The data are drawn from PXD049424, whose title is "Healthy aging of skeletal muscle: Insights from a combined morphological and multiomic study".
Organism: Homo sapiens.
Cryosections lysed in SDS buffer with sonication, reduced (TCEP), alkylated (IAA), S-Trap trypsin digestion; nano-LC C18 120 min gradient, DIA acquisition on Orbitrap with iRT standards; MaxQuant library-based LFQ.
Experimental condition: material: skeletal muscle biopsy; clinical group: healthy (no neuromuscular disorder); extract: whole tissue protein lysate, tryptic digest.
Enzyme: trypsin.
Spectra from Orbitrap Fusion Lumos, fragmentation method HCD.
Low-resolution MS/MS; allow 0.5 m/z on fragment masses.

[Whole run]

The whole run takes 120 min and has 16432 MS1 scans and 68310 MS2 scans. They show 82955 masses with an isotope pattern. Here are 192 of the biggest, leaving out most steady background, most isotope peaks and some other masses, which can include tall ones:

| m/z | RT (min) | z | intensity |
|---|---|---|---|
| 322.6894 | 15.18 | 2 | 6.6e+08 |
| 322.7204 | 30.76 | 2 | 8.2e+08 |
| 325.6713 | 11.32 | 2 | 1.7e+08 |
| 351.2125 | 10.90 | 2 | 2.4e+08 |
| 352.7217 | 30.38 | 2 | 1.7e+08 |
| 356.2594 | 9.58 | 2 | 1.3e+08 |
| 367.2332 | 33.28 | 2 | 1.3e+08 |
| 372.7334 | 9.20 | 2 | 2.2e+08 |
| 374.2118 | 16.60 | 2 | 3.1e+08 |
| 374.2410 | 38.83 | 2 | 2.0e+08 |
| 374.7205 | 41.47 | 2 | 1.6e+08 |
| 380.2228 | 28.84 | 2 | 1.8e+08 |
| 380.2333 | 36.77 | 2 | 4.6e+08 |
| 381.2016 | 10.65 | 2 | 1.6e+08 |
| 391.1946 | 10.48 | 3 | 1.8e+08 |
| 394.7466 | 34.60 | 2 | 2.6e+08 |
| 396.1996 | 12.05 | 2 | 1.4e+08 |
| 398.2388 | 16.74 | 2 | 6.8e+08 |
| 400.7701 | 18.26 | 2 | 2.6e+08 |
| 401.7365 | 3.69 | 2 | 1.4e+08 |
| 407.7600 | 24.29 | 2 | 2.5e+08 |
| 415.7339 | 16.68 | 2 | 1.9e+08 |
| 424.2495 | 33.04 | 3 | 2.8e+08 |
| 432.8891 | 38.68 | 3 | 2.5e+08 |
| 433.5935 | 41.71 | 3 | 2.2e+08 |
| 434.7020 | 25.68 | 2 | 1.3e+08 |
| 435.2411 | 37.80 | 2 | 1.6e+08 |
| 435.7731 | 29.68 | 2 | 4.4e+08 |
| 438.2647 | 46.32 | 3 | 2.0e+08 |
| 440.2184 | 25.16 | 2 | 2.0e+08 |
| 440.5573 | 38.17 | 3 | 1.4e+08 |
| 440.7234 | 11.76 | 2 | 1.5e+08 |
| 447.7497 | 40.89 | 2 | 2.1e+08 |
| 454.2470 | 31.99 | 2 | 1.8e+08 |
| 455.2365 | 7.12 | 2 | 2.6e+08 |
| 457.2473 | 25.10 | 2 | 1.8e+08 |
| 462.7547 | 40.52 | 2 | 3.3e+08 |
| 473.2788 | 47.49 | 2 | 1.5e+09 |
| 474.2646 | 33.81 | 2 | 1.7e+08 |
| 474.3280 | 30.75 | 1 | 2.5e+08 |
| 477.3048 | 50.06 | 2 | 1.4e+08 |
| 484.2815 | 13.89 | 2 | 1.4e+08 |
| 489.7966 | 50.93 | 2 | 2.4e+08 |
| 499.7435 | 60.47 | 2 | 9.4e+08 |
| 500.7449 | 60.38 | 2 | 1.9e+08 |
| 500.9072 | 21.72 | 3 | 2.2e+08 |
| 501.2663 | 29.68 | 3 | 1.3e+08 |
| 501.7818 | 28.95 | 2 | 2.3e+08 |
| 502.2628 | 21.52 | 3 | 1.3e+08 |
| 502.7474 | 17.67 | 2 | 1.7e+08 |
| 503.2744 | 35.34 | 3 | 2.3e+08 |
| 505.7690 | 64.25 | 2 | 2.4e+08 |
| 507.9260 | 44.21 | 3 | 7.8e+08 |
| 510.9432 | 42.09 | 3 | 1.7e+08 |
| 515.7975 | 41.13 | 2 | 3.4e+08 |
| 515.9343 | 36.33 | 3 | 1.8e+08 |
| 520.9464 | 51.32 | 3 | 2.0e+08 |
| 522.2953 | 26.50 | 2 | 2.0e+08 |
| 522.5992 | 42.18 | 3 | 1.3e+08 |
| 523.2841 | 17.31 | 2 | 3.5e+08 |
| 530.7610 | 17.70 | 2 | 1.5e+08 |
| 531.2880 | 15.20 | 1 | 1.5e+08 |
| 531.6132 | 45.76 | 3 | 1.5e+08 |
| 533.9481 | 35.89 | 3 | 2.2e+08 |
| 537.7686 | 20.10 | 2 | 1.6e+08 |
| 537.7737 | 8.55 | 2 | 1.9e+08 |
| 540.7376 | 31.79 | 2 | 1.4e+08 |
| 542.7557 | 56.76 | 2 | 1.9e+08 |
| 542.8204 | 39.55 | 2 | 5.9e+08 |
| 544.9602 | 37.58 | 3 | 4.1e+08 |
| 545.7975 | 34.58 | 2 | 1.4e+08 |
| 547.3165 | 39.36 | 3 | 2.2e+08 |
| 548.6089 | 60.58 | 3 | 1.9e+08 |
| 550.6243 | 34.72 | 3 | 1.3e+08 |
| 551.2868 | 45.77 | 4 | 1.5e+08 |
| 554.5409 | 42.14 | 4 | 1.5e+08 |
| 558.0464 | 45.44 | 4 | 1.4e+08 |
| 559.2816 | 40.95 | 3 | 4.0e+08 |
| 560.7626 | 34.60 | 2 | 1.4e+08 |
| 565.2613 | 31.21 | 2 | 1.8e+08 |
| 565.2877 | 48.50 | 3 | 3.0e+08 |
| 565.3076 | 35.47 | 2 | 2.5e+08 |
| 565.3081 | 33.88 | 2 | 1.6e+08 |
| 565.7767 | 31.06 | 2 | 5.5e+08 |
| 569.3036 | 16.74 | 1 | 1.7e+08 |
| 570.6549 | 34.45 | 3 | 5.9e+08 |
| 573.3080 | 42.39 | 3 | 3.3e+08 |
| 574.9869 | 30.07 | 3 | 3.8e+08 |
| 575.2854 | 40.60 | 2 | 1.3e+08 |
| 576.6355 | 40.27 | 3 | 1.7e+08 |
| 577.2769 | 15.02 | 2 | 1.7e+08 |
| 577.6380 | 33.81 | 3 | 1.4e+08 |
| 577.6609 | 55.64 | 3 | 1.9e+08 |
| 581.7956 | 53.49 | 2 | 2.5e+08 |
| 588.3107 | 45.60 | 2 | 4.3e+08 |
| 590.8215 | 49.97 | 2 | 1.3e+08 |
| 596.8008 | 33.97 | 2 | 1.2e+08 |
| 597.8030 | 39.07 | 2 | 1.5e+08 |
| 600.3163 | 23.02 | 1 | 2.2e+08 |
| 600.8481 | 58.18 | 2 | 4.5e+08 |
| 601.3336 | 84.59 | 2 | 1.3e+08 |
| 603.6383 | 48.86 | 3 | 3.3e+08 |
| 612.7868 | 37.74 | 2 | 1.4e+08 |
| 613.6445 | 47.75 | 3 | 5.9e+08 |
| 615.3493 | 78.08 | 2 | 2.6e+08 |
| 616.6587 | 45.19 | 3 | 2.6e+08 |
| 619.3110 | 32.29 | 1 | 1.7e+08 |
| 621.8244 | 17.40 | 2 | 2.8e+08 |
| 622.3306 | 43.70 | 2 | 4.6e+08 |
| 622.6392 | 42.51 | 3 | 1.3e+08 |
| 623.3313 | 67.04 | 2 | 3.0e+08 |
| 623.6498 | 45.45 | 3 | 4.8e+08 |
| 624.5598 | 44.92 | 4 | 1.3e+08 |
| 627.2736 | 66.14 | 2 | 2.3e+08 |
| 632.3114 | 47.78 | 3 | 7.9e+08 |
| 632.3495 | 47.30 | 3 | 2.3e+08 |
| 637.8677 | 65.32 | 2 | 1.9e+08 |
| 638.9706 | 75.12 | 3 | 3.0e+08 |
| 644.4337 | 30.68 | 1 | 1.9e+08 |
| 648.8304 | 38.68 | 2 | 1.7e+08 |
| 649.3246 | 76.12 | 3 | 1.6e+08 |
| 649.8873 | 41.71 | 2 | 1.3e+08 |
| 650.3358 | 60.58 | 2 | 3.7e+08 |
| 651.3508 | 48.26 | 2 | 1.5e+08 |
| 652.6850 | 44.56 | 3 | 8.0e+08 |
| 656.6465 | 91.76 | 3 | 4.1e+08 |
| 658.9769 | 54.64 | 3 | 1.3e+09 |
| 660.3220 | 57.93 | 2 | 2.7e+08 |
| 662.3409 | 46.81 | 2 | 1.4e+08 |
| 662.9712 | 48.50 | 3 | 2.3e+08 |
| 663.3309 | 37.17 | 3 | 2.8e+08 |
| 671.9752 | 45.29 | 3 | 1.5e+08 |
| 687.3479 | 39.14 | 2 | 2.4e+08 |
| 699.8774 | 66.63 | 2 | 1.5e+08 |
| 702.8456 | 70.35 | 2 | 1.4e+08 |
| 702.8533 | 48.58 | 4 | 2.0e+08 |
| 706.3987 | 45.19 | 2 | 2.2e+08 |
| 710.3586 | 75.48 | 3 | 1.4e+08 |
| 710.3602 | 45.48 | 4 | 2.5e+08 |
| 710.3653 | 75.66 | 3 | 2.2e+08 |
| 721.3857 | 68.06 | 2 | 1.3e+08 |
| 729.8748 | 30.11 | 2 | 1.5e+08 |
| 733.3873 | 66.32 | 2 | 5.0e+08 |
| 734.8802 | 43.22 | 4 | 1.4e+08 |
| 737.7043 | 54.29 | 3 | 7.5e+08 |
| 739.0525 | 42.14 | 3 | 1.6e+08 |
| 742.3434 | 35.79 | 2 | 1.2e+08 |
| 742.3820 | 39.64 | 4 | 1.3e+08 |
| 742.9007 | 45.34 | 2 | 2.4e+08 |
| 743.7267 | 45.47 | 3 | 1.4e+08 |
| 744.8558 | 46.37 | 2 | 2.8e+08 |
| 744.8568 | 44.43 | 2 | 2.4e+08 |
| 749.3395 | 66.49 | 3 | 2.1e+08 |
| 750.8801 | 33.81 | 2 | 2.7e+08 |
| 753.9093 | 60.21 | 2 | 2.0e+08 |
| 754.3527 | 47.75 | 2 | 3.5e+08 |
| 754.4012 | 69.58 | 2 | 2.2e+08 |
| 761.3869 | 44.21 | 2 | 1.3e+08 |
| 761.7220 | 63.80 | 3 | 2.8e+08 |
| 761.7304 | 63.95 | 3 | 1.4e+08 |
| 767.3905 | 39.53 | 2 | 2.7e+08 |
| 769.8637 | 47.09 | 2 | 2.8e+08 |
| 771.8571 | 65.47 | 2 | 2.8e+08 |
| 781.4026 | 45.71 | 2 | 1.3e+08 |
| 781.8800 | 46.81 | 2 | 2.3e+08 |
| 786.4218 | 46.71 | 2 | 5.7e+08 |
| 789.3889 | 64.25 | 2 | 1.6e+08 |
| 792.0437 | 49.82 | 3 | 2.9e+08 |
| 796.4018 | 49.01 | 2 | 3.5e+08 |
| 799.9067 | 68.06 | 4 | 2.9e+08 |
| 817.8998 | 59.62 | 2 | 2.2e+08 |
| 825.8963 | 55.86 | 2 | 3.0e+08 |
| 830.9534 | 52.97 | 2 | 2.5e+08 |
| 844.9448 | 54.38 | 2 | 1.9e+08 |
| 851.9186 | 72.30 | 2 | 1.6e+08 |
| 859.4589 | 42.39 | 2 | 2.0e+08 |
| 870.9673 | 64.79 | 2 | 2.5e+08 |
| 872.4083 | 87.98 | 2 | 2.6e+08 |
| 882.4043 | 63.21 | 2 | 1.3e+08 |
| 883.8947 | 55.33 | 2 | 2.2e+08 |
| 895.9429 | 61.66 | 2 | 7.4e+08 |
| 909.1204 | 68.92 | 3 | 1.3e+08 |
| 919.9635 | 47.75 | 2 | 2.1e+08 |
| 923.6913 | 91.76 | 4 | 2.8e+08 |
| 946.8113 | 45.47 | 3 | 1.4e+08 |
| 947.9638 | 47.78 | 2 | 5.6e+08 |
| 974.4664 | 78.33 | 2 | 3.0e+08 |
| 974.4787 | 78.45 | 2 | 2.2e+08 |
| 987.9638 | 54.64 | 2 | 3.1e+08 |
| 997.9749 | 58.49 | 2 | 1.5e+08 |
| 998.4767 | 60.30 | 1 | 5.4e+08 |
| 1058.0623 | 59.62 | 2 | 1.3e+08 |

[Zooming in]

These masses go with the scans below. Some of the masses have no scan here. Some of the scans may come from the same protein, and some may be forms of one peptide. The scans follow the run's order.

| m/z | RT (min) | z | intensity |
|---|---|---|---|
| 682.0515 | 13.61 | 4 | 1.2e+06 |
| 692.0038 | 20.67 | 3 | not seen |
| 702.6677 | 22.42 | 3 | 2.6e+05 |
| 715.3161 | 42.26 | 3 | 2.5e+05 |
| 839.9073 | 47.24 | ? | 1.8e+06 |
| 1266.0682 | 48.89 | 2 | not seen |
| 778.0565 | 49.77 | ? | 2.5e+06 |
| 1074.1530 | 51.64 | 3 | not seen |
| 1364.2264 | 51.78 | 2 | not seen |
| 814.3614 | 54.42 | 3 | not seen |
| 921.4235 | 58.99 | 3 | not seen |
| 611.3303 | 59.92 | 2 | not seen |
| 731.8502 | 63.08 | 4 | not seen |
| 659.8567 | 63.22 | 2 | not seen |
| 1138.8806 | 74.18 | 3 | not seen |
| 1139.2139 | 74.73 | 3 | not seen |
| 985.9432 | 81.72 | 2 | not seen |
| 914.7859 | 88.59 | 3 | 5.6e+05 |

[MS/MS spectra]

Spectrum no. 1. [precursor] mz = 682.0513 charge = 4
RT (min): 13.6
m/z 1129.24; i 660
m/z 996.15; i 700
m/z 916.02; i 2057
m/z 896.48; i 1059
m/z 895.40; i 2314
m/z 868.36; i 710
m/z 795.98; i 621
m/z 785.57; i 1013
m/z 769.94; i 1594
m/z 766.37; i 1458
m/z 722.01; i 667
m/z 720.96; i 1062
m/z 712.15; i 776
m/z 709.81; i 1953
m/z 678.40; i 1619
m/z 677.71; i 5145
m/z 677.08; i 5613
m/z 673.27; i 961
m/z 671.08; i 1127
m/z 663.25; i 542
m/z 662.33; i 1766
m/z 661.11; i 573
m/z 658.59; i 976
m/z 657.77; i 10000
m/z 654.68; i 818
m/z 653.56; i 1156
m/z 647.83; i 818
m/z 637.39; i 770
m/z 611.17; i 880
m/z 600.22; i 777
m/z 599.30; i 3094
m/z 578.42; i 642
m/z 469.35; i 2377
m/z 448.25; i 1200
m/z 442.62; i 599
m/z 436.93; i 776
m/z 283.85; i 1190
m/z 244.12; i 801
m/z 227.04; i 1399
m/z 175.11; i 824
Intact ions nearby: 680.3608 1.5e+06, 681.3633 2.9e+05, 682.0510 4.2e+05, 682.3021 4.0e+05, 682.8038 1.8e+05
Ion assignments:
175.11: y1
227.04: b2-NH3
244.12: b2
283.85: b5²⁺
442.62: y11-H3PO4³⁺
448.25: b8²⁺
469.35: b4 or y11-H2O³⁺
578.42: y14-H3PO4³⁺
599.30: y5
600.22: y5+i
611.17: y14³⁺
637.39: b6
657.77: parent-H3PO4⁴⁺
677.08: b17-H3PO4³⁺
677.71: parent-H2O⁴⁺
712.15: y11²⁺
720.96: y12-H3PO4²⁺ or y17³⁺
766.37: b7
769.94: y12²⁺
785.57: y13-H3PO4²⁺
895.40: b8
896.48: b8+i
916.02: y14²⁺
996.15: y16-H3PO4²⁺
1129.24: y18²⁺
Sequence: SRPQPAEEYEDDT(ph)ERRSPTPER
Probability: 0.25
Not ruled out: SRPQPAEEYEDDTERRS(ph)PTPER (0.20)
Same sequence; the site is what is uncertain.

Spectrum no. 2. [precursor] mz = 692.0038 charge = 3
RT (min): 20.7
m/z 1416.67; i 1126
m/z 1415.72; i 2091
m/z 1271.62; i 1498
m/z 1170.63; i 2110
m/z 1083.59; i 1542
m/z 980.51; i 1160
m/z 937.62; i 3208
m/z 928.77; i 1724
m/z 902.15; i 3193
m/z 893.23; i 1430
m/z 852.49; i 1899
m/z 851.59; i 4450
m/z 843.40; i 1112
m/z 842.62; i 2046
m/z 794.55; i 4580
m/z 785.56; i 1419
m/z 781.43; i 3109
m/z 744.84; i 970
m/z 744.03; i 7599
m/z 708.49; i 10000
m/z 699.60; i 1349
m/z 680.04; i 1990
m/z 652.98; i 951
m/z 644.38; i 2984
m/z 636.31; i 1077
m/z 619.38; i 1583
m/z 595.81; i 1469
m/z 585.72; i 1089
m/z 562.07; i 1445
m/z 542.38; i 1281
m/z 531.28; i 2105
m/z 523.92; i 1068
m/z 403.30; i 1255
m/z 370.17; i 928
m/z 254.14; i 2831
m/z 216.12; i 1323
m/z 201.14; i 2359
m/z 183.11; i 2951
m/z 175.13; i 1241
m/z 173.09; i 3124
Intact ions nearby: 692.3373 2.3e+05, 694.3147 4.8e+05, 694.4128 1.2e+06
Ion assignments:
173.09: a2
175.13: y1
183.11: b2-H2O
201.14: b2
254.14: b3-H2O
403.30: y3
531.28: y4
542.38: y9²⁺
585.72: y10²⁺
636.31: y11²⁺
644.38: y5
680.04: y12²⁺
699.60: y13-H2O²⁺
708.49: y13²⁺
744.03: y14²⁺
781.43: y6
785.56: y15-H2O²⁺
794.55: y15²⁺
842.62: y16-H2O²⁺
851.59: y16²⁺
852.49: y7
902.15: y17²⁺
937.62: y18²⁺
980.51: y8
1083.59: y9
1170.63: y10
1271.62: y11
1415.72: y13
1416.67: y13+i
Sequence: VTATNTAGSTSCQAHLQVER
Probability: 0.90

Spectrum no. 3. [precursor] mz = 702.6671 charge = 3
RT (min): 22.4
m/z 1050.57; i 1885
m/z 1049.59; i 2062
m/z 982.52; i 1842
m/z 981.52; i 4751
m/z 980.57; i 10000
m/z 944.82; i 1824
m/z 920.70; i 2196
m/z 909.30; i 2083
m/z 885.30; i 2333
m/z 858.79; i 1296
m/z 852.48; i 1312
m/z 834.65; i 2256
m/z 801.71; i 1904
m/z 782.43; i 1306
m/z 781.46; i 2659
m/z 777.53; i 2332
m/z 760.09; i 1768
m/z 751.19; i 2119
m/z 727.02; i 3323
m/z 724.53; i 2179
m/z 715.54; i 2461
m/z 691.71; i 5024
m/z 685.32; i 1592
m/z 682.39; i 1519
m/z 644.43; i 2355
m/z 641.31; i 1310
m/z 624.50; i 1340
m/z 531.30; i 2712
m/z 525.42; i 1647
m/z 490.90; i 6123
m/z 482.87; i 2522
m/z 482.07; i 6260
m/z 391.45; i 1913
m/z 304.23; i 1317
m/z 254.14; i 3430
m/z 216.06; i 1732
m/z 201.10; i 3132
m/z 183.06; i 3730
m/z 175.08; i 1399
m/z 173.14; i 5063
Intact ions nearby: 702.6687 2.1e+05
Ion assignments:
173.14: a2
175.08: y1
183.06: b2-H2O
201.10: b2
254.14: b3-H2O
304.23: y2
391.45: y6²⁺
490.90: y8²⁺
531.30: y4
641.31: b7-H2O
644.43: y5
715.54: y13-H2O²⁺
724.53: y13²⁺
760.09: y14²⁺
781.46: y6
782.43: y6+i
852.48: y7
980.57: y8
981.52: y8+i
Sequence: VTATNTAGSTSC[+31.9898]QAHLQVER
Probability: 0.35

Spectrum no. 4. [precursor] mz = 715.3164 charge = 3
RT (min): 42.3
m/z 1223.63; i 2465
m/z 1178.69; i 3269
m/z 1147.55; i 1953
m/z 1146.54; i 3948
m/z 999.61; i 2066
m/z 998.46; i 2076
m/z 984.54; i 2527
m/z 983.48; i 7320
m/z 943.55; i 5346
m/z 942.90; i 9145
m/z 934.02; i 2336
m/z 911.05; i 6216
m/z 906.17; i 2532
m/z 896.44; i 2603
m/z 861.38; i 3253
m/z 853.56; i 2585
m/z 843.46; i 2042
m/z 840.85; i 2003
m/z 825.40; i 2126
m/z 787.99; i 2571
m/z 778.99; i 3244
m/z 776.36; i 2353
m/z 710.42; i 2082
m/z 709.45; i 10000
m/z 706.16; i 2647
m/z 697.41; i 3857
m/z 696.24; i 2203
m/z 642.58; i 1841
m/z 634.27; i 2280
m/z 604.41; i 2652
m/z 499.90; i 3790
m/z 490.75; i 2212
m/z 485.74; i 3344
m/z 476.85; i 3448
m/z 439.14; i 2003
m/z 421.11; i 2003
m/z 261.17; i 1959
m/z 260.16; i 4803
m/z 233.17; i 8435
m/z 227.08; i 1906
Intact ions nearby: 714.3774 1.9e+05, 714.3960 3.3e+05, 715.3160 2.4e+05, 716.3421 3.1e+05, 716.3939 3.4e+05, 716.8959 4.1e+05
Ion assignments:
227.08: b2-H2O
260.16: y2
421.11: b4-H2O
439.14: b4
499.90: b8²⁺
642.58: y11²⁺
696.24: b6-H2O
709.45: parent-H2O³⁺
710.42: y6
787.99: b14-H2O²⁺
825.40: y7
853.56: y14²⁺
861.38: b7
896.44: y8
934.02: b16-H2O²⁺
942.90: b16²⁺
983.48: y9
984.54: y9+i
998.46: b8
1146.54: y10
1147.55: y10+i
Sequence: EN(deam)GHFQFHYSADGTYELK
Probability: 0.90

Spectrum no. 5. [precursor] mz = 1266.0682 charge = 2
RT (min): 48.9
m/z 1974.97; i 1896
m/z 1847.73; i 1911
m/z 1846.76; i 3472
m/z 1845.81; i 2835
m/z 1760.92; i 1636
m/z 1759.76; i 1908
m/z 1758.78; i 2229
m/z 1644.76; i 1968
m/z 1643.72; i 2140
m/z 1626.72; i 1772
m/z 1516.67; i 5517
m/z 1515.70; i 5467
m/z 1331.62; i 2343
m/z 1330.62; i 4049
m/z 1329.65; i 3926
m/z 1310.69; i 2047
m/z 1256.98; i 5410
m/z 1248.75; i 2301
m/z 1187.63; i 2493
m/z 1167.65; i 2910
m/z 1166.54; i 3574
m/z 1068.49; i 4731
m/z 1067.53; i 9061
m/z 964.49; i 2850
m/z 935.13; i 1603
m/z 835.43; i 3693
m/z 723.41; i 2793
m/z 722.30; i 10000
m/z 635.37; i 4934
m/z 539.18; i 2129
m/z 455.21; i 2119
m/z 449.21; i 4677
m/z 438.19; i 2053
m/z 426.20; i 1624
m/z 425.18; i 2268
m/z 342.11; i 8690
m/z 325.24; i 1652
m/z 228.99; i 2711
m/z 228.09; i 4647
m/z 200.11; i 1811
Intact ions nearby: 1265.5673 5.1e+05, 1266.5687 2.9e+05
Ion assignments:
200.11: a2
228.09: b2
325.24: b3-NH3
342.11: b3
438.19: b4-NH3
449.21: y5
455.21: b4
539.18: b5-NH3
635.37: y7
722.30: y8
723.41: y8+i
835.43: y9
964.49: y10
1067.53: y11
1068.49: y11+i
1166.54: y12
1167.65: y12+i
1256.98: parent-H2O²⁺
1329.65: y13
1330.62: y13+i
1515.70: y15
1516.67: y15+i
1626.72: y16-NH3
1643.72: y16
1644.76: y16+i
1758.78: y17
1759.76: y17+i
1845.81: y18
1846.76: y18+i
1974.97: y19
Sequence: INNLTESDQGEYVCEISGEGGTSK isolated at M+1
Probability: 0.90

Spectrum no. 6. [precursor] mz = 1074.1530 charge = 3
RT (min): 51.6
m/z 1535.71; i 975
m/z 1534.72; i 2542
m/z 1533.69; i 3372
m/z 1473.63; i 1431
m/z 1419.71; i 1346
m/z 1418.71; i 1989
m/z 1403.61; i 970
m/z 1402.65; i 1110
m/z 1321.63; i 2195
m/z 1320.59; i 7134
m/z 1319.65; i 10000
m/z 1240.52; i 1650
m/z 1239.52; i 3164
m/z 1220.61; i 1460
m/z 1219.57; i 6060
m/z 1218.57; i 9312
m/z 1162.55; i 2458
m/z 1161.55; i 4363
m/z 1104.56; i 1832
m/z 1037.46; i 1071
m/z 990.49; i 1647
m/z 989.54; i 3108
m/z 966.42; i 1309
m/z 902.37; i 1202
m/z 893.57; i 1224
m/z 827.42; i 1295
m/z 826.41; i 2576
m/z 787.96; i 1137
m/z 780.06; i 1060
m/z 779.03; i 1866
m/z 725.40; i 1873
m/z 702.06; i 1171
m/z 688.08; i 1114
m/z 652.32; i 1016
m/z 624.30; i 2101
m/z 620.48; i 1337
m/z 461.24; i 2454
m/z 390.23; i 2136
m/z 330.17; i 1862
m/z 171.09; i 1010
Ion assignments:
171.09: b2
390.23: y3
461.24: y4
620.48: b12²⁺
624.30: y5
652.32: b6
702.06: b13²⁺
725.40: y6
779.03: b15-H2O²⁺
787.96: b15²⁺
826.41: y7
827.42: y7+i
902.37: b17²⁺
966.42: b9
989.54: y8
990.49: y8+i
1037.46: b10
1104.56: y9
1161.55: y10
1162.55: y10+i
1218.57: y11
1219.57: y11+i
1239.52: b12
1240.52: b12+i
1319.65: y12
1320.59: y12+i
1402.65: b13
1403.61: b13+i
1418.71: y13
1419.71: y13+i
1473.63: b14
1533.69: y14
1534.72: y14+i
Sequence: AVCTNYKGEASDYATLDVTGGDYTTYASQR
Probability: 0.90

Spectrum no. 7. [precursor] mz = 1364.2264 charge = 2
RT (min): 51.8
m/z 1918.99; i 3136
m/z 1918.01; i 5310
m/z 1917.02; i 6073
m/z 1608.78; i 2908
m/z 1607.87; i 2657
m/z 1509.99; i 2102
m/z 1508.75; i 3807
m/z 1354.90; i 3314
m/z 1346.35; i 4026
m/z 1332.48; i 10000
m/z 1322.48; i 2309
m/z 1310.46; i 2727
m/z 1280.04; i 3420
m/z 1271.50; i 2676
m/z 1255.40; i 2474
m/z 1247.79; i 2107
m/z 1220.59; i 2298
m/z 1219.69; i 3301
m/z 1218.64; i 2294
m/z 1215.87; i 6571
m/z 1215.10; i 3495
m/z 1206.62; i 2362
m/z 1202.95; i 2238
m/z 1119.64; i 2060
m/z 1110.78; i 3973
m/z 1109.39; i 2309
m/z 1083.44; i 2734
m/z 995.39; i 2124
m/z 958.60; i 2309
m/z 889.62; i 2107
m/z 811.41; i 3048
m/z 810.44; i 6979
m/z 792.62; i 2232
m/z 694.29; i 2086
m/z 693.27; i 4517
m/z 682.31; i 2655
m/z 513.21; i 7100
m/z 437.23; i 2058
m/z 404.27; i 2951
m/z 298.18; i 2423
Ion assignments:
298.18: b3
404.27: y4
682.31: b7
693.27: y7
694.29: y7+i
810.44: b8
811.41: b8+i
889.62: b9-H2O
1109.39: y11
1119.64: b11
1206.62: y24-H2O²⁺ or y24-NH3²⁺
1215.10: y24²⁺
1218.64: b12
1255.40: b25²⁺
1280.04: y25²⁺
1354.90: parent-H2O²⁺
1508.75: y15
1607.87: y16
1608.78: y16+i
1917.02: y19
1918.01: y19+i
Sequence: APEPISSKPVIVTGLQDTTVSSDSVAK isolated at M+1
Probability: 0.90

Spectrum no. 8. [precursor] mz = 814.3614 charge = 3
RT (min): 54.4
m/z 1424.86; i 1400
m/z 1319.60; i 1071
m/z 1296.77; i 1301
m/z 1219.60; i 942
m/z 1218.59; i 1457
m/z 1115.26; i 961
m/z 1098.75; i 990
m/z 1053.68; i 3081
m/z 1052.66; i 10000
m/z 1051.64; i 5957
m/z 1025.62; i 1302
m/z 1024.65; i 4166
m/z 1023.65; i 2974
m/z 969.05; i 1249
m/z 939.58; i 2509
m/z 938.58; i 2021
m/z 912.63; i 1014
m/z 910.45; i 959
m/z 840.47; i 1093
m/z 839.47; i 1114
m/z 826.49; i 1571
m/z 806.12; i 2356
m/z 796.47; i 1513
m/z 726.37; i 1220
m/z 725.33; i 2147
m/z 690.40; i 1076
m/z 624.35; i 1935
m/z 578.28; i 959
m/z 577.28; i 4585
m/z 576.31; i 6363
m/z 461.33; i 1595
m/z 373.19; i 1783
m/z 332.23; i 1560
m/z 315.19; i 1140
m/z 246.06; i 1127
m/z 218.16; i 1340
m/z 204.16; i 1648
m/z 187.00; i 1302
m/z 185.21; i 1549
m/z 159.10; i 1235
Against scan 6, the neutral mass is about 779.37 Da lighter. Recurring here: that scan's y4, y5, y6, y7, y11 and y12. Shifted by that mass: that scan's b9 to 187.00 (b2 here).
Ion assignments:
159.10: a2
187.00: b2
373.19: y3-NH3
461.33: y4
624.35: y5
725.33: y6
726.37: y6+i
826.49: y7
1218.59: y11
1219.60: y11+i
1319.60: y12
Sequence: GEASDYATLDVTGGDYTTYASQR
Probability: 0.90

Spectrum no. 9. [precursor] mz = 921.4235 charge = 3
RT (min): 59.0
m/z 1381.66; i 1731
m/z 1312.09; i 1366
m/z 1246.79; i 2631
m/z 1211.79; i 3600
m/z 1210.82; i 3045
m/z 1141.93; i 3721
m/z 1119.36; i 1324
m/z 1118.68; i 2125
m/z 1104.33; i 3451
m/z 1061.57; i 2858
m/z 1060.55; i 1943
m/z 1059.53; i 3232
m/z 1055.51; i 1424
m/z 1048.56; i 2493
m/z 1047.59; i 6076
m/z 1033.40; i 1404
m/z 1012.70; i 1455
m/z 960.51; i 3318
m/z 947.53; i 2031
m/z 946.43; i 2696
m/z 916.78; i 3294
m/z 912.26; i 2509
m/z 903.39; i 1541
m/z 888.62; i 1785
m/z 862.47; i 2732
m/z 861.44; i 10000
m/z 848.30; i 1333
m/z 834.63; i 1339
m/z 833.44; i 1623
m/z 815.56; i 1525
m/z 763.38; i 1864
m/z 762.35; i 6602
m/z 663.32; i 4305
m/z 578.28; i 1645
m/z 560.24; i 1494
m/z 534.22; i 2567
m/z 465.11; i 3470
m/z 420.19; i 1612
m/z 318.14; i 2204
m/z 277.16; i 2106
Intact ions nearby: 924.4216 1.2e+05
Ion assignments:
318.14: b3-H2O
420.19: y4
465.11: b4
534.22: y5
560.24: b5-H2O
578.28: b5
663.32: y6
762.35: y7
763.38: y7+i
833.44: b8-H2O
861.44: y8
862.47: y8+i
960.51: y9
1033.40: b10-NH3
1047.59: y10
1048.56: y10+i
1381.66: y13 or b13
Sequence: STFEISSVQASDEGNYSVVVENSEGK
Probability: 0.90

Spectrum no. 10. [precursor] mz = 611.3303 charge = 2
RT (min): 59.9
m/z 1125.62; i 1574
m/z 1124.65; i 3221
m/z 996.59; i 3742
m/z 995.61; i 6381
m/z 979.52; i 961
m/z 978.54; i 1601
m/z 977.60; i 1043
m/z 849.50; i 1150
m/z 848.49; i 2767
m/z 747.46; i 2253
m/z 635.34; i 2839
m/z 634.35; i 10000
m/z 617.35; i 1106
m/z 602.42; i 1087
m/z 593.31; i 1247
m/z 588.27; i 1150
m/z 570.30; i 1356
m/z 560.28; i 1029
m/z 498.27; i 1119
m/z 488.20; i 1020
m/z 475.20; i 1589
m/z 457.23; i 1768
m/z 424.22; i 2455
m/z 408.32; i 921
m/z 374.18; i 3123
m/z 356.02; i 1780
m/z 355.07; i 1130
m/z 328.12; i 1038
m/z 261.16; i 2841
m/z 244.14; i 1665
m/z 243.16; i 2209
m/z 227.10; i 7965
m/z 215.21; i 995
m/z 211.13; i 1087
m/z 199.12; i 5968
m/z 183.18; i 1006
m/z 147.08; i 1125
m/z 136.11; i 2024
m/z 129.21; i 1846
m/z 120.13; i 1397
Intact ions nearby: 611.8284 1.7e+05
Ion assignments:
120.13: imm F
136.11: imm Y
147.08: y1
199.12: a2
227.10: b2
243.16: y2-H2O
261.16: y2
374.18: b3
424.22: y3
457.23: b4-H2O
475.20: b4
498.27: y8²⁺
560.28: a5
570.30: b5-H2O
588.27: b5
602.42: parent-H2O²⁺
617.35: y5-NH3
634.35: y5
635.34: y5+i
747.46: y6
848.49: y7
849.50: y7+i
977.60: y8-H2O
978.54: y8-NH3
979.52: y8-NH3+i
995.61: y8
996.59: y8+i
1124.65: y9
1125.62: y9+i
Sequence: PEFTLPLYNK
Probability: 0.99

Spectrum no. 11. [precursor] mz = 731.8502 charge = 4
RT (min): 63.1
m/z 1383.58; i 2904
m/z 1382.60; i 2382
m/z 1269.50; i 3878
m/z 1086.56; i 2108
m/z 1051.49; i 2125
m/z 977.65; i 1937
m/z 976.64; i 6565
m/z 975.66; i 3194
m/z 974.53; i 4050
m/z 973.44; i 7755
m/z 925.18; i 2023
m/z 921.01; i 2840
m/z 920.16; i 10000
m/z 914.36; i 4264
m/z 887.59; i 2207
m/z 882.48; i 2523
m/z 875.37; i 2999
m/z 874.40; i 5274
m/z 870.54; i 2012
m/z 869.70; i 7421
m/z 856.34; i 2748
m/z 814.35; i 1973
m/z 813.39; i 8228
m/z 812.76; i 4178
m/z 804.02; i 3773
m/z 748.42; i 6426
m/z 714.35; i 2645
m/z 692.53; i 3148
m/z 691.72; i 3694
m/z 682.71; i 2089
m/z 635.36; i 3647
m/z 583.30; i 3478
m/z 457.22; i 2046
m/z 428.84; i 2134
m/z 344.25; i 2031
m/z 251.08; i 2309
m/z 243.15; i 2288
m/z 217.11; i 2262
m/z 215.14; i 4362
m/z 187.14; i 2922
Ion assignments:
251.08: b2
583.30: y5
635.36: y11²⁺
691.72: y12²⁺
748.42: y13²⁺
804.02: y22³⁺ or y14-H2O²⁺
812.76: y14²⁺
813.39: y7
814.35: y7+i
856.34: b8-H2O
869.70: y15²⁺
874.40: b8
875.37: b8+i
914.36: y8
920.16: y16²⁺
973.44: b9
974.53: b9+i
976.64: y17²⁺
1051.49: y9
1086.56: b10
1269.50: y11
1382.60: y12
Sequence: IHYTNTSGVLTLEILDCHTDDSGTYR
Probability: 0.90

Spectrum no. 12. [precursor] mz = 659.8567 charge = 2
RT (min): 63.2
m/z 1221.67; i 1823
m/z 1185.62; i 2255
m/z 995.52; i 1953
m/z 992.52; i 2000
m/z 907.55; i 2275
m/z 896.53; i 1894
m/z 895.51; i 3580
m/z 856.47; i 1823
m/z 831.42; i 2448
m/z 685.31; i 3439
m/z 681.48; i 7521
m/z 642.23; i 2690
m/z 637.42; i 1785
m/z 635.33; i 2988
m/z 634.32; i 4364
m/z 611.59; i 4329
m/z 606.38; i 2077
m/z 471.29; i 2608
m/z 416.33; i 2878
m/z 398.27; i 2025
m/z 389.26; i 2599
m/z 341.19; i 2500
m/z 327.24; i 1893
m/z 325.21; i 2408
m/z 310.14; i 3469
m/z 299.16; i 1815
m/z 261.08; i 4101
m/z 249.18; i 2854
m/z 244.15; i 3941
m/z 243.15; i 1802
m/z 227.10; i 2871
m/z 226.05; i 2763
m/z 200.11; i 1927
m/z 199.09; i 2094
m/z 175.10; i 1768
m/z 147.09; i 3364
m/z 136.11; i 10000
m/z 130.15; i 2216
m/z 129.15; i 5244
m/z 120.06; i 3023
Relative to scan 10, the neutral mass is about 97.05 Da heavier. Recurring here: scan 10's y1, y2, y5 and y8. Shifted by that mass: that scan's b3 to 471.29 (b4 here), b5 to 685.31 (b6 here), y9 to 1221.67 (y10 here).
Ion assignments:
120.06: imm F
129.15: y1-H2O
136.11: imm Y
147.09: y1
243.15: y2-H2O
244.15: y2-NH3
261.08: y2
471.29: b4
611.59: y10²⁺
634.32: y5
685.31: b6
831.42: y7-NH3
895.51: b8
896.53: b8+i
995.52: y8
1221.67: y10
Sequence: PPEFTLPLYNK
Probability: 0.99

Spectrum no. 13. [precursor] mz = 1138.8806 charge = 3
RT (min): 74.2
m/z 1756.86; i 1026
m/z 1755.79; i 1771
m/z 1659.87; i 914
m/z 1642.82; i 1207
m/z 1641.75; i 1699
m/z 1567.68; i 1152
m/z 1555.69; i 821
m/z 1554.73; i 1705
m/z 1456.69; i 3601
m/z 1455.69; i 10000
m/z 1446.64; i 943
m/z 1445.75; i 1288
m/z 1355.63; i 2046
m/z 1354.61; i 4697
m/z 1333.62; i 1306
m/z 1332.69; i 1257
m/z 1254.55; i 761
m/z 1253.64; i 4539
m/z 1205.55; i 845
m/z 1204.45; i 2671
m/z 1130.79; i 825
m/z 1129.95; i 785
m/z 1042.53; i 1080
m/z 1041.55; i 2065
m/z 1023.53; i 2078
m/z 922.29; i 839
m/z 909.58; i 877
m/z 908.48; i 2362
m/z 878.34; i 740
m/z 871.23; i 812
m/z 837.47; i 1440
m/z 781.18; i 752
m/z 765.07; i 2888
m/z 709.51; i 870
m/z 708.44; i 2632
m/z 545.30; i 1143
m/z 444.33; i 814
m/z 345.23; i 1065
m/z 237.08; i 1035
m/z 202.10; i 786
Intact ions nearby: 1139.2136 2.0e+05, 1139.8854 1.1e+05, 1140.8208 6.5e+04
Ion assignments:
237.08: a2
345.23: y3
444.33: y4
545.30: y5
708.44: y6
709.51: y6+i
765.07: b13-H2O²⁺
837.47: y7
908.48: y8
909.58: y8+i
922.29: b16-H2O²⁺ or b16-NH3²⁺
1023.53: y9
1041.55: b9
1042.53: b9+i
1129.95: b20-H2O²⁺
1204.45: b10
1205.55: b10+i
1253.64: y11
1254.55: y11+i
1332.69: b11
1333.62: b11+i
1354.61: y12
1355.63: y12+i
1445.75: b12
1446.64: b12+i
1455.69: y13
1456.69: y13+i
1554.73: y14
1555.69: y14+i
1641.75: y15
1659.87: b14
1755.79: y16
1756.86: y16+i
Sequence: YTFESDKGLYQLTINSVTTDDDAEYTVVAR
Probability: 0.99

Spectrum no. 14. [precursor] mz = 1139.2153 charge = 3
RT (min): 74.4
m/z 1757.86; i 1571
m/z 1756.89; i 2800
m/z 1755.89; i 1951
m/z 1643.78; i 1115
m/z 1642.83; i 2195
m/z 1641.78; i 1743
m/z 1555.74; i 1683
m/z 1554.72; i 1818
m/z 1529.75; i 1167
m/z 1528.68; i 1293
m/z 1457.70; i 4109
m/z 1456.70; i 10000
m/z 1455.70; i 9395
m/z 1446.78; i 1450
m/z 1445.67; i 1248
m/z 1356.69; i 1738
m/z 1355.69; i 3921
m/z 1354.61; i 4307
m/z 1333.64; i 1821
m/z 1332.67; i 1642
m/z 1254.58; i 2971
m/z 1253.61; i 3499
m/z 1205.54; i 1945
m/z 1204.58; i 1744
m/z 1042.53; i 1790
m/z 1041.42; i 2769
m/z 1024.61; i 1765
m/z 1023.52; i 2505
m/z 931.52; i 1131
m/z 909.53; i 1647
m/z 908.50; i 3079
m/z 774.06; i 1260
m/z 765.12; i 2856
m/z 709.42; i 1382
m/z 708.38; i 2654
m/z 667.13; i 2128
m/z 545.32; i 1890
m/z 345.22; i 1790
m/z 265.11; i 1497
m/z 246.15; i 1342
Ion assignments:
246.15: y2
265.11: b2
345.22: y3
545.32: y5
667.13: b11²⁺
708.38: y6
709.42: y6+i
774.06: b13²⁺
908.50: y8
909.53: y8+i
1023.52: y9
1024.61: y9+i
1041.42: b9
1042.53: b9+i
1204.58: b10
1253.61: y11
1254.58: y11+i
1332.67: b11
1354.61: y12
1355.69: y12+i
1445.67: b12
1455.70: y13
1456.70: y13+i
1528.68: b13-H2O
1554.72: y14
1555.74: y14+i
1641.78: y15
1642.83: b14-NH3
1643.78: b14-NH3+i
1755.89: y16 or b15-H2O
1756.89: b15-NH3
1757.86: b15-NH3+i
Sequence: YTFESDKGLYQLTINSVTTDDDAEYTVVAR isolated at M+1
Probability: 0.65
Not ruled out: YTFESDKGLYQ(deam)LTINSVTTDDDAEYTVVAR (0.10); YTFESDKGLYQLTIN(deam)SVTTDDDAEYTVVAR (0.05)

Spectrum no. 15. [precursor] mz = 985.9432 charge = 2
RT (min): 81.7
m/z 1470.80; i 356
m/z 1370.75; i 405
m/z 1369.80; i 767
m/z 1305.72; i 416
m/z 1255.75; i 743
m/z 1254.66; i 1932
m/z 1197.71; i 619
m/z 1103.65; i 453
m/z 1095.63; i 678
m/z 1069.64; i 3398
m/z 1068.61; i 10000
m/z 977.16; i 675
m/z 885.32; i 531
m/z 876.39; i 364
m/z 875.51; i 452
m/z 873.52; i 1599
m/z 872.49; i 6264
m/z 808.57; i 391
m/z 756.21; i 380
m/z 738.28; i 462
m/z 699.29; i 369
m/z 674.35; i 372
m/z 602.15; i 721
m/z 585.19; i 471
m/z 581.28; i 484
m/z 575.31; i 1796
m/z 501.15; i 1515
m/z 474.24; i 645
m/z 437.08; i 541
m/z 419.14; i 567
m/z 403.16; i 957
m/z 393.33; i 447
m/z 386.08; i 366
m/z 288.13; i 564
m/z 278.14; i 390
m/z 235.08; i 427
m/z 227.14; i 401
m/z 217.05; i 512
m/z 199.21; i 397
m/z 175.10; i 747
Ion assignments:
175.10: y1
217.05: b2-H2O
235.08: b2
288.13: y2
386.08: b3
474.24: y3
501.15: b4
575.31: y4
602.15: b5
674.35: y5
699.29: b6-H2O
756.21: b7-H2O
872.49: y7
873.52: y7+i
885.32: b8-H2O
977.16: parent-H2O²⁺
1068.61: y9
1069.64: y9+i
1197.71: y10
1254.66: y11
1255.75: y11+i
1369.80: y12
1370.75: y12+i
1470.80: y13
Sequence: FSC[+47.9847]DTDGEPVPTVTWLR
Probability: 0.40

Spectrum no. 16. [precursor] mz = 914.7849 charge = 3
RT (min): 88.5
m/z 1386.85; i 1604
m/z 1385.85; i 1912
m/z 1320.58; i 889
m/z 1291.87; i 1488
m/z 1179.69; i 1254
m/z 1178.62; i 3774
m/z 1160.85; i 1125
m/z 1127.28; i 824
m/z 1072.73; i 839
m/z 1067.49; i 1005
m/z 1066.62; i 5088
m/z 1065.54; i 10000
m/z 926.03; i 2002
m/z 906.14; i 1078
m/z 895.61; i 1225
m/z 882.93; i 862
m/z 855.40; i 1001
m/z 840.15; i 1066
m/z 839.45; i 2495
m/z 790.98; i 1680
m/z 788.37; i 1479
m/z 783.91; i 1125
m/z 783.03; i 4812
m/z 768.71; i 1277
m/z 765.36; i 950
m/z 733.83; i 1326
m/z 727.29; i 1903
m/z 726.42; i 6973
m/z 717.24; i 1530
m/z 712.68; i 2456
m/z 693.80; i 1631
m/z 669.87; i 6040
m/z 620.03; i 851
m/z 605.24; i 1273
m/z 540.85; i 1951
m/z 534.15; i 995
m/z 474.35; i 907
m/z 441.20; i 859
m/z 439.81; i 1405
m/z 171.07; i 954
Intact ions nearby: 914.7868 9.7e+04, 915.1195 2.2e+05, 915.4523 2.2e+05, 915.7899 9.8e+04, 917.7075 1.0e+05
Ion assignments:
439.81: b7²⁺
540.85: b9²⁺
605.24: b10²⁺
669.87: b11²⁺
717.24: b12-H2O²⁺
726.42: b12²⁺
733.83: b13-H3PO4²⁺
765.36: b6
783.03: b13²⁺
855.40: y7
895.61: b16-H3PO4²⁺
1065.54: y9
1066.62: y9+i
1178.62: y10
1179.69: y10+i
1291.87: y11
1320.58: b11-H2O
Sequence: RRS(ph)LGDISDEELLLPIDDYLAMK
Probability: 0.70
Not ruled out: RRSLGDIS(ph)DEELLLPIDDYLAMK (0.15)
Same sequence; the site is what is uncertain.

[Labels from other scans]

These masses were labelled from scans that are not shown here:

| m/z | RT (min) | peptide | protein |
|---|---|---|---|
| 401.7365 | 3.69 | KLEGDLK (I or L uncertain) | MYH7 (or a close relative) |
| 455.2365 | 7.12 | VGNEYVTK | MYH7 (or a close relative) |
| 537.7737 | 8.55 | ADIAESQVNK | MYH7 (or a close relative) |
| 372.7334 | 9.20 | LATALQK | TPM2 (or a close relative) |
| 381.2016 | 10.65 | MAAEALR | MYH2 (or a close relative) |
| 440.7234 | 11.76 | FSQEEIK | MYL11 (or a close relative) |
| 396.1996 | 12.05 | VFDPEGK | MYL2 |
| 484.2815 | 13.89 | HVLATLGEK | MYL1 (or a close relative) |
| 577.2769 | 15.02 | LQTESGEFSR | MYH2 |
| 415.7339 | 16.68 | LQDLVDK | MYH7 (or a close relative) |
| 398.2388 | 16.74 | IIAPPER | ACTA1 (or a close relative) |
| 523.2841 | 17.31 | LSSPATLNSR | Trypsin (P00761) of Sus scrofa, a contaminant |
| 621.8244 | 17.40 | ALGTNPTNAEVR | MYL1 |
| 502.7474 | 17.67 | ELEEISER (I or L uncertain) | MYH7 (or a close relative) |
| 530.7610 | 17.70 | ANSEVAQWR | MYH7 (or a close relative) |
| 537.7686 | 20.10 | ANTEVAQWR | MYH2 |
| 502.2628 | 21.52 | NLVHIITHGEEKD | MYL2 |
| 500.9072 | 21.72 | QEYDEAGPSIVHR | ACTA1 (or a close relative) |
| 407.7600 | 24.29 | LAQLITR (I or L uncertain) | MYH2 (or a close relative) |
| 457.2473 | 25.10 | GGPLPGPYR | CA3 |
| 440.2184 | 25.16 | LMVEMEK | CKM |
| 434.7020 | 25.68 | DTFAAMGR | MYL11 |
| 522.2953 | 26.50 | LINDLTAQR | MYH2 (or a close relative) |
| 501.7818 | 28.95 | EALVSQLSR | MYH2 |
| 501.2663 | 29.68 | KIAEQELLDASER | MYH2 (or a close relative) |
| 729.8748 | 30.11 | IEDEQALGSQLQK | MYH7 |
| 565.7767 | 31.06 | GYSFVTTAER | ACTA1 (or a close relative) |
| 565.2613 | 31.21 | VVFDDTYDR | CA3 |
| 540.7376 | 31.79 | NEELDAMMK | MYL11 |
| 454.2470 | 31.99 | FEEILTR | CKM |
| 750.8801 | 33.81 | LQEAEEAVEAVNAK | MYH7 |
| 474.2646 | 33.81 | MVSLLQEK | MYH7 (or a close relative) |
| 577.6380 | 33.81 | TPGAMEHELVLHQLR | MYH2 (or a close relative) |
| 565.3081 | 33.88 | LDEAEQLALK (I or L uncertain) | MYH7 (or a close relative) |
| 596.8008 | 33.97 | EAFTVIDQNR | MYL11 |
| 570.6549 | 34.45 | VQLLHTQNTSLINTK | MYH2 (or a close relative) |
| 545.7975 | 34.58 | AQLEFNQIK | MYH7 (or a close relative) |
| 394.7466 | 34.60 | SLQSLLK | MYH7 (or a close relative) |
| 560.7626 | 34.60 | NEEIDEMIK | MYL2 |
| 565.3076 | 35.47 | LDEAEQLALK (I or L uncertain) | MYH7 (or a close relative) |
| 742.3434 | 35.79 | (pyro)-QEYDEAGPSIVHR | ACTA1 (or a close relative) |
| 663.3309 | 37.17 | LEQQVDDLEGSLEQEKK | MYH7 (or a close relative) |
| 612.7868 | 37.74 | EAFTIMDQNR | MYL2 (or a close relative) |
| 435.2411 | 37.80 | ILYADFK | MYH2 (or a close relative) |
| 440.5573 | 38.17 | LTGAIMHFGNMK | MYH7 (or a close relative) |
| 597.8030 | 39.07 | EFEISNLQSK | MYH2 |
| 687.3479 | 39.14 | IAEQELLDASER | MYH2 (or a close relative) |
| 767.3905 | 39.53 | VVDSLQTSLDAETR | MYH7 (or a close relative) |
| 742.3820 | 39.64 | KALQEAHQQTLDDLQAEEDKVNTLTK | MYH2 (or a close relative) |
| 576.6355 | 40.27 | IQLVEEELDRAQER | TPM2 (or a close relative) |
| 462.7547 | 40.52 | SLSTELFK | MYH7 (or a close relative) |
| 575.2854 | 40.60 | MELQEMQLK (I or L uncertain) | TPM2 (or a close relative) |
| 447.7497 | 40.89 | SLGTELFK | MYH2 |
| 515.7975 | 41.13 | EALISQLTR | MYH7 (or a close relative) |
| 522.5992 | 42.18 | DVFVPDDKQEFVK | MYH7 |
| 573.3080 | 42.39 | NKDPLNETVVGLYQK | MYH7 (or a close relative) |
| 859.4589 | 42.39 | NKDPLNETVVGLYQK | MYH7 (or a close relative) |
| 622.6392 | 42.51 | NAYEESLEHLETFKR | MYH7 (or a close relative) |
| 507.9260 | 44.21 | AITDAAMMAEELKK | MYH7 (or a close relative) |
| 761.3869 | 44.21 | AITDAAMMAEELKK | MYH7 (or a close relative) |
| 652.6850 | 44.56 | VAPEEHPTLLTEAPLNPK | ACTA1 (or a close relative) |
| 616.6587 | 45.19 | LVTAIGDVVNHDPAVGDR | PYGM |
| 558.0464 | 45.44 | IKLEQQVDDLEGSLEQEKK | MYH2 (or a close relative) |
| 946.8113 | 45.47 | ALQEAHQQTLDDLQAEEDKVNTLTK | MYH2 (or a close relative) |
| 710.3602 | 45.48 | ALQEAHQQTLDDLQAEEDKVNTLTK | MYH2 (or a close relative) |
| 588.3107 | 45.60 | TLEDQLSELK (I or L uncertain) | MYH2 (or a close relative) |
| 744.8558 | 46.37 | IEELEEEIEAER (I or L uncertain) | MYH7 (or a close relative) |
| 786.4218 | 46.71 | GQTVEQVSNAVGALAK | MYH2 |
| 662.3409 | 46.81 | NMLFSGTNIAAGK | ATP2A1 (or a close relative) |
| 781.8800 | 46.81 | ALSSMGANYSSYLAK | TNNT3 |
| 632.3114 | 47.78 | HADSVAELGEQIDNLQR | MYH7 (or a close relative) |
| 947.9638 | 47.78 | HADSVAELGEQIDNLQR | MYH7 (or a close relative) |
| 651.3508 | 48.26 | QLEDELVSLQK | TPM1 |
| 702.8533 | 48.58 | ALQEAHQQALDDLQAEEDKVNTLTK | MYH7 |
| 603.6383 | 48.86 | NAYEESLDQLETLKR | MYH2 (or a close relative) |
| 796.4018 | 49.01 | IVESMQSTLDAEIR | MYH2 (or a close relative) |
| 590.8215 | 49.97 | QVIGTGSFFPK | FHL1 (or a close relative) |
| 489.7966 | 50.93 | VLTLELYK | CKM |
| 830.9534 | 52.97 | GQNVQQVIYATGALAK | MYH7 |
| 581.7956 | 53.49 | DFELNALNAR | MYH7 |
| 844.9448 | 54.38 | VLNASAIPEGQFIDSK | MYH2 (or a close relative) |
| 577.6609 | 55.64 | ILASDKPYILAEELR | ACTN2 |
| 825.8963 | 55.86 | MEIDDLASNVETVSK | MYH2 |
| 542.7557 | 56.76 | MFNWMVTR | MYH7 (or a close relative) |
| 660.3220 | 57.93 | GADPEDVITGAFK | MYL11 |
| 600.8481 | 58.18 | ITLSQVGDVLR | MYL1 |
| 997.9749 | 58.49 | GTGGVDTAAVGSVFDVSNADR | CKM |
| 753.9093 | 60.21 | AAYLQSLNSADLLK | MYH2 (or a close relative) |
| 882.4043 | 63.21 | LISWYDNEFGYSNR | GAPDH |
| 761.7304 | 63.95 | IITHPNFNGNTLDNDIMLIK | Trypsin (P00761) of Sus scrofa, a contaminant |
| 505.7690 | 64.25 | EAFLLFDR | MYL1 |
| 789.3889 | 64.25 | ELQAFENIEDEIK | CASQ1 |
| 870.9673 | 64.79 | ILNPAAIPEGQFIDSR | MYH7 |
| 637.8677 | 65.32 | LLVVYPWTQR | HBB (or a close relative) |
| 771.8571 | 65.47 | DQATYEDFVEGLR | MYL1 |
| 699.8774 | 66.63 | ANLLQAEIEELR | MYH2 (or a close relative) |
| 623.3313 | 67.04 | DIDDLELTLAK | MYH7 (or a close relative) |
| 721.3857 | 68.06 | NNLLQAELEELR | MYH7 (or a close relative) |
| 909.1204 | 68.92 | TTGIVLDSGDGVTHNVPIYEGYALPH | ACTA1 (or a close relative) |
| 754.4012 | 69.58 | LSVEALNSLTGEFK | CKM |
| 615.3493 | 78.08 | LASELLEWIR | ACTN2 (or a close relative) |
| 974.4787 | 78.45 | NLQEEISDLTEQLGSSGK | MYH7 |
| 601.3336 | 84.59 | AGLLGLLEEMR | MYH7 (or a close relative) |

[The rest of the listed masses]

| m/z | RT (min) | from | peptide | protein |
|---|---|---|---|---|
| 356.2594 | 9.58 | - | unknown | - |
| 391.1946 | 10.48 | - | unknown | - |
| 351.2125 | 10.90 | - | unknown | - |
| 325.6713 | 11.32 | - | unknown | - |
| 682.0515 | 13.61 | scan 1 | SRPQPAEEYEDDT(ph)ERRSPTPER (only a guess) | TTN, if the peptide is right |
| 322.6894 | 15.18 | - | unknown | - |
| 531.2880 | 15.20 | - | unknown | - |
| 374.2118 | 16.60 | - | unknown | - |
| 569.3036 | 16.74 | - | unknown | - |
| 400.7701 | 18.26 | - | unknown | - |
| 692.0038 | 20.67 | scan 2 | VTATNTAGSTSCQAHLQVER | TTN |
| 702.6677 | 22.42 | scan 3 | VTATNTAGSTSC[+31.9898]QAHLQVER (only a guess) | TTN, if the peptide is right |
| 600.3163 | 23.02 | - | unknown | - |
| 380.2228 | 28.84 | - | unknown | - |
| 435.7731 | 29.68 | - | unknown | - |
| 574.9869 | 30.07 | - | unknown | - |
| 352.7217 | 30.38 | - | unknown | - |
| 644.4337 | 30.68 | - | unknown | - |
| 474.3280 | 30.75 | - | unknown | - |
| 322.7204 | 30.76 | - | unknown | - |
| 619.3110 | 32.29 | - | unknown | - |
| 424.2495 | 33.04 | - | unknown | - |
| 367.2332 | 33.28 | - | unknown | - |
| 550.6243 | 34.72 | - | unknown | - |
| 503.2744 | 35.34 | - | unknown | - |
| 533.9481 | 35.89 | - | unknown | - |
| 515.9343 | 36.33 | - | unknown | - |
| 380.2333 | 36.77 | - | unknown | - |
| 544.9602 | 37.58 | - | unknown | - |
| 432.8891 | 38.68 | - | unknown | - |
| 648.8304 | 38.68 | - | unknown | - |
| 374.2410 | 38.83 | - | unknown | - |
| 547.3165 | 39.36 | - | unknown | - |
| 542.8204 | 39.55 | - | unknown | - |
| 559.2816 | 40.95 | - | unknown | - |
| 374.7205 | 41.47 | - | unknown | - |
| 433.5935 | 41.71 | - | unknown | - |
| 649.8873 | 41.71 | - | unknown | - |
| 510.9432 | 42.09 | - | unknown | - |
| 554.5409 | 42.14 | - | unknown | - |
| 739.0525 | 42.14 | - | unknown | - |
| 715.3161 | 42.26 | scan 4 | EN(deam)GHFQFHYSADGTYELK | TTN |
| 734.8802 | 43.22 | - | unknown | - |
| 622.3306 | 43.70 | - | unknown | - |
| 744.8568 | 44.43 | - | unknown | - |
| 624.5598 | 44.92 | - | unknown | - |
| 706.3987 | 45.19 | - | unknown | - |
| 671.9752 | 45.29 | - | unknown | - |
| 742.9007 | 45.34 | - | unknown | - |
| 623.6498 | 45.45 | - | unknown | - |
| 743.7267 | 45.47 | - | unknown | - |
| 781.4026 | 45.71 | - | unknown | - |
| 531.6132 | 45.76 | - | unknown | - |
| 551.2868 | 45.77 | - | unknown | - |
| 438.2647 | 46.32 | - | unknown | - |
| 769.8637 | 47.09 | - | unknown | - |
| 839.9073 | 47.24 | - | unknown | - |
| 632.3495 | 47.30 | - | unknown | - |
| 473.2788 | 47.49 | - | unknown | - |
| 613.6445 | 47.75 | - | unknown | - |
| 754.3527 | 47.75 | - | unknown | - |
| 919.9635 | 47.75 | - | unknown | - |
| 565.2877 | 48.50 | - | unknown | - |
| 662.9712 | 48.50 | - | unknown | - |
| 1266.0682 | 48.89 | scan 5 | INNLTESDQGEYVCEISGEGGTSK isolated at M+1 | TTN |
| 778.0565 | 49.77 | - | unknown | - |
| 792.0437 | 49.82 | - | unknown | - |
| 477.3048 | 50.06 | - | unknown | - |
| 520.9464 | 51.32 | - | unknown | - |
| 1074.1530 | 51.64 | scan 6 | AVCTNYKGEASDYATLDVTGGDYTTYASQR | TTN |
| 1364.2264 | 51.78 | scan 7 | APEPISSKPVIVTGLQDTTVSSDSVAK isolated at M+1 | TTN |
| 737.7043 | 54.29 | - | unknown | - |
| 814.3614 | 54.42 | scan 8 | GEASDYATLDVTGGDYTTYASQR | TTN |
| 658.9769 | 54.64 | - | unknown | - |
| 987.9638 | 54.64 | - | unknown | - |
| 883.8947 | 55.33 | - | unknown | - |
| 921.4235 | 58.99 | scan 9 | STFEISSVQASDEGNYSVVVENSEGK | TTN |
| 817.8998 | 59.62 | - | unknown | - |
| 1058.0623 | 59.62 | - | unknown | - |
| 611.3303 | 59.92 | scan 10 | PEFTLPLYNK | TTN |
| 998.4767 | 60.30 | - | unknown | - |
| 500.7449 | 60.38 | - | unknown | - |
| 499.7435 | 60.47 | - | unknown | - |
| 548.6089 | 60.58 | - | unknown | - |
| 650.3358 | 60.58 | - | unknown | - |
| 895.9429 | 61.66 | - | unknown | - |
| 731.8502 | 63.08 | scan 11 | IHYTNTSGVLTLEILDCHTDDSGTYR | TTN |
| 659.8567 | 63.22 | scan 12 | PPEFTLPLYNK | TTN |
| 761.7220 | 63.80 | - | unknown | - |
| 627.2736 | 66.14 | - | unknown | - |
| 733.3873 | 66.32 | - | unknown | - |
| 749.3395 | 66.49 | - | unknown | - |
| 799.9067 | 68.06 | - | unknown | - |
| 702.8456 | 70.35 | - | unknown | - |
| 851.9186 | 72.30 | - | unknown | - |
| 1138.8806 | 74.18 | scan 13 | YTFESDKGLYQLTINSVTTDDDAEYTVVAR | TTN |
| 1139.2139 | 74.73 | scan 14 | YTFESDKGLYQLTINSVTTDDDAEYTVVAR isolated at M+1 (modification uncertain) | TTN |
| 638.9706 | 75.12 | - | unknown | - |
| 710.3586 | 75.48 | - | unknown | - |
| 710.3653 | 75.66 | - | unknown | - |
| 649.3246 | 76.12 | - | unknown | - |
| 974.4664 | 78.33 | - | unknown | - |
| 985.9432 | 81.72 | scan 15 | FSC[+47.9847]DTDGEPVPTVTWLR (only a guess) | TTN, if the peptide is right |
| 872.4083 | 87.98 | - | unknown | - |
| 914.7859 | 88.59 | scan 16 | RRS(ph)LGDISDEELLLPIDDYLAMK (site uncertain) | TTN |
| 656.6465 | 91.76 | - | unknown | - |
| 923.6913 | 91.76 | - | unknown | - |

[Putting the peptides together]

- Scans 2, 4, 5, 6, 7, 8, 9, 10, 11, 12, 13, 14 and 16: 12 peptides of Titin (TTN, Q8WZ42). These scans cover residues 32616-32626, 32666-32695, 32795-32814, 33011-33033, 33347-33402, 33543-33568, 33687-33728 and 33771-33797 of its 34350 residues. Scans 1, 3 and 15 may belong here too.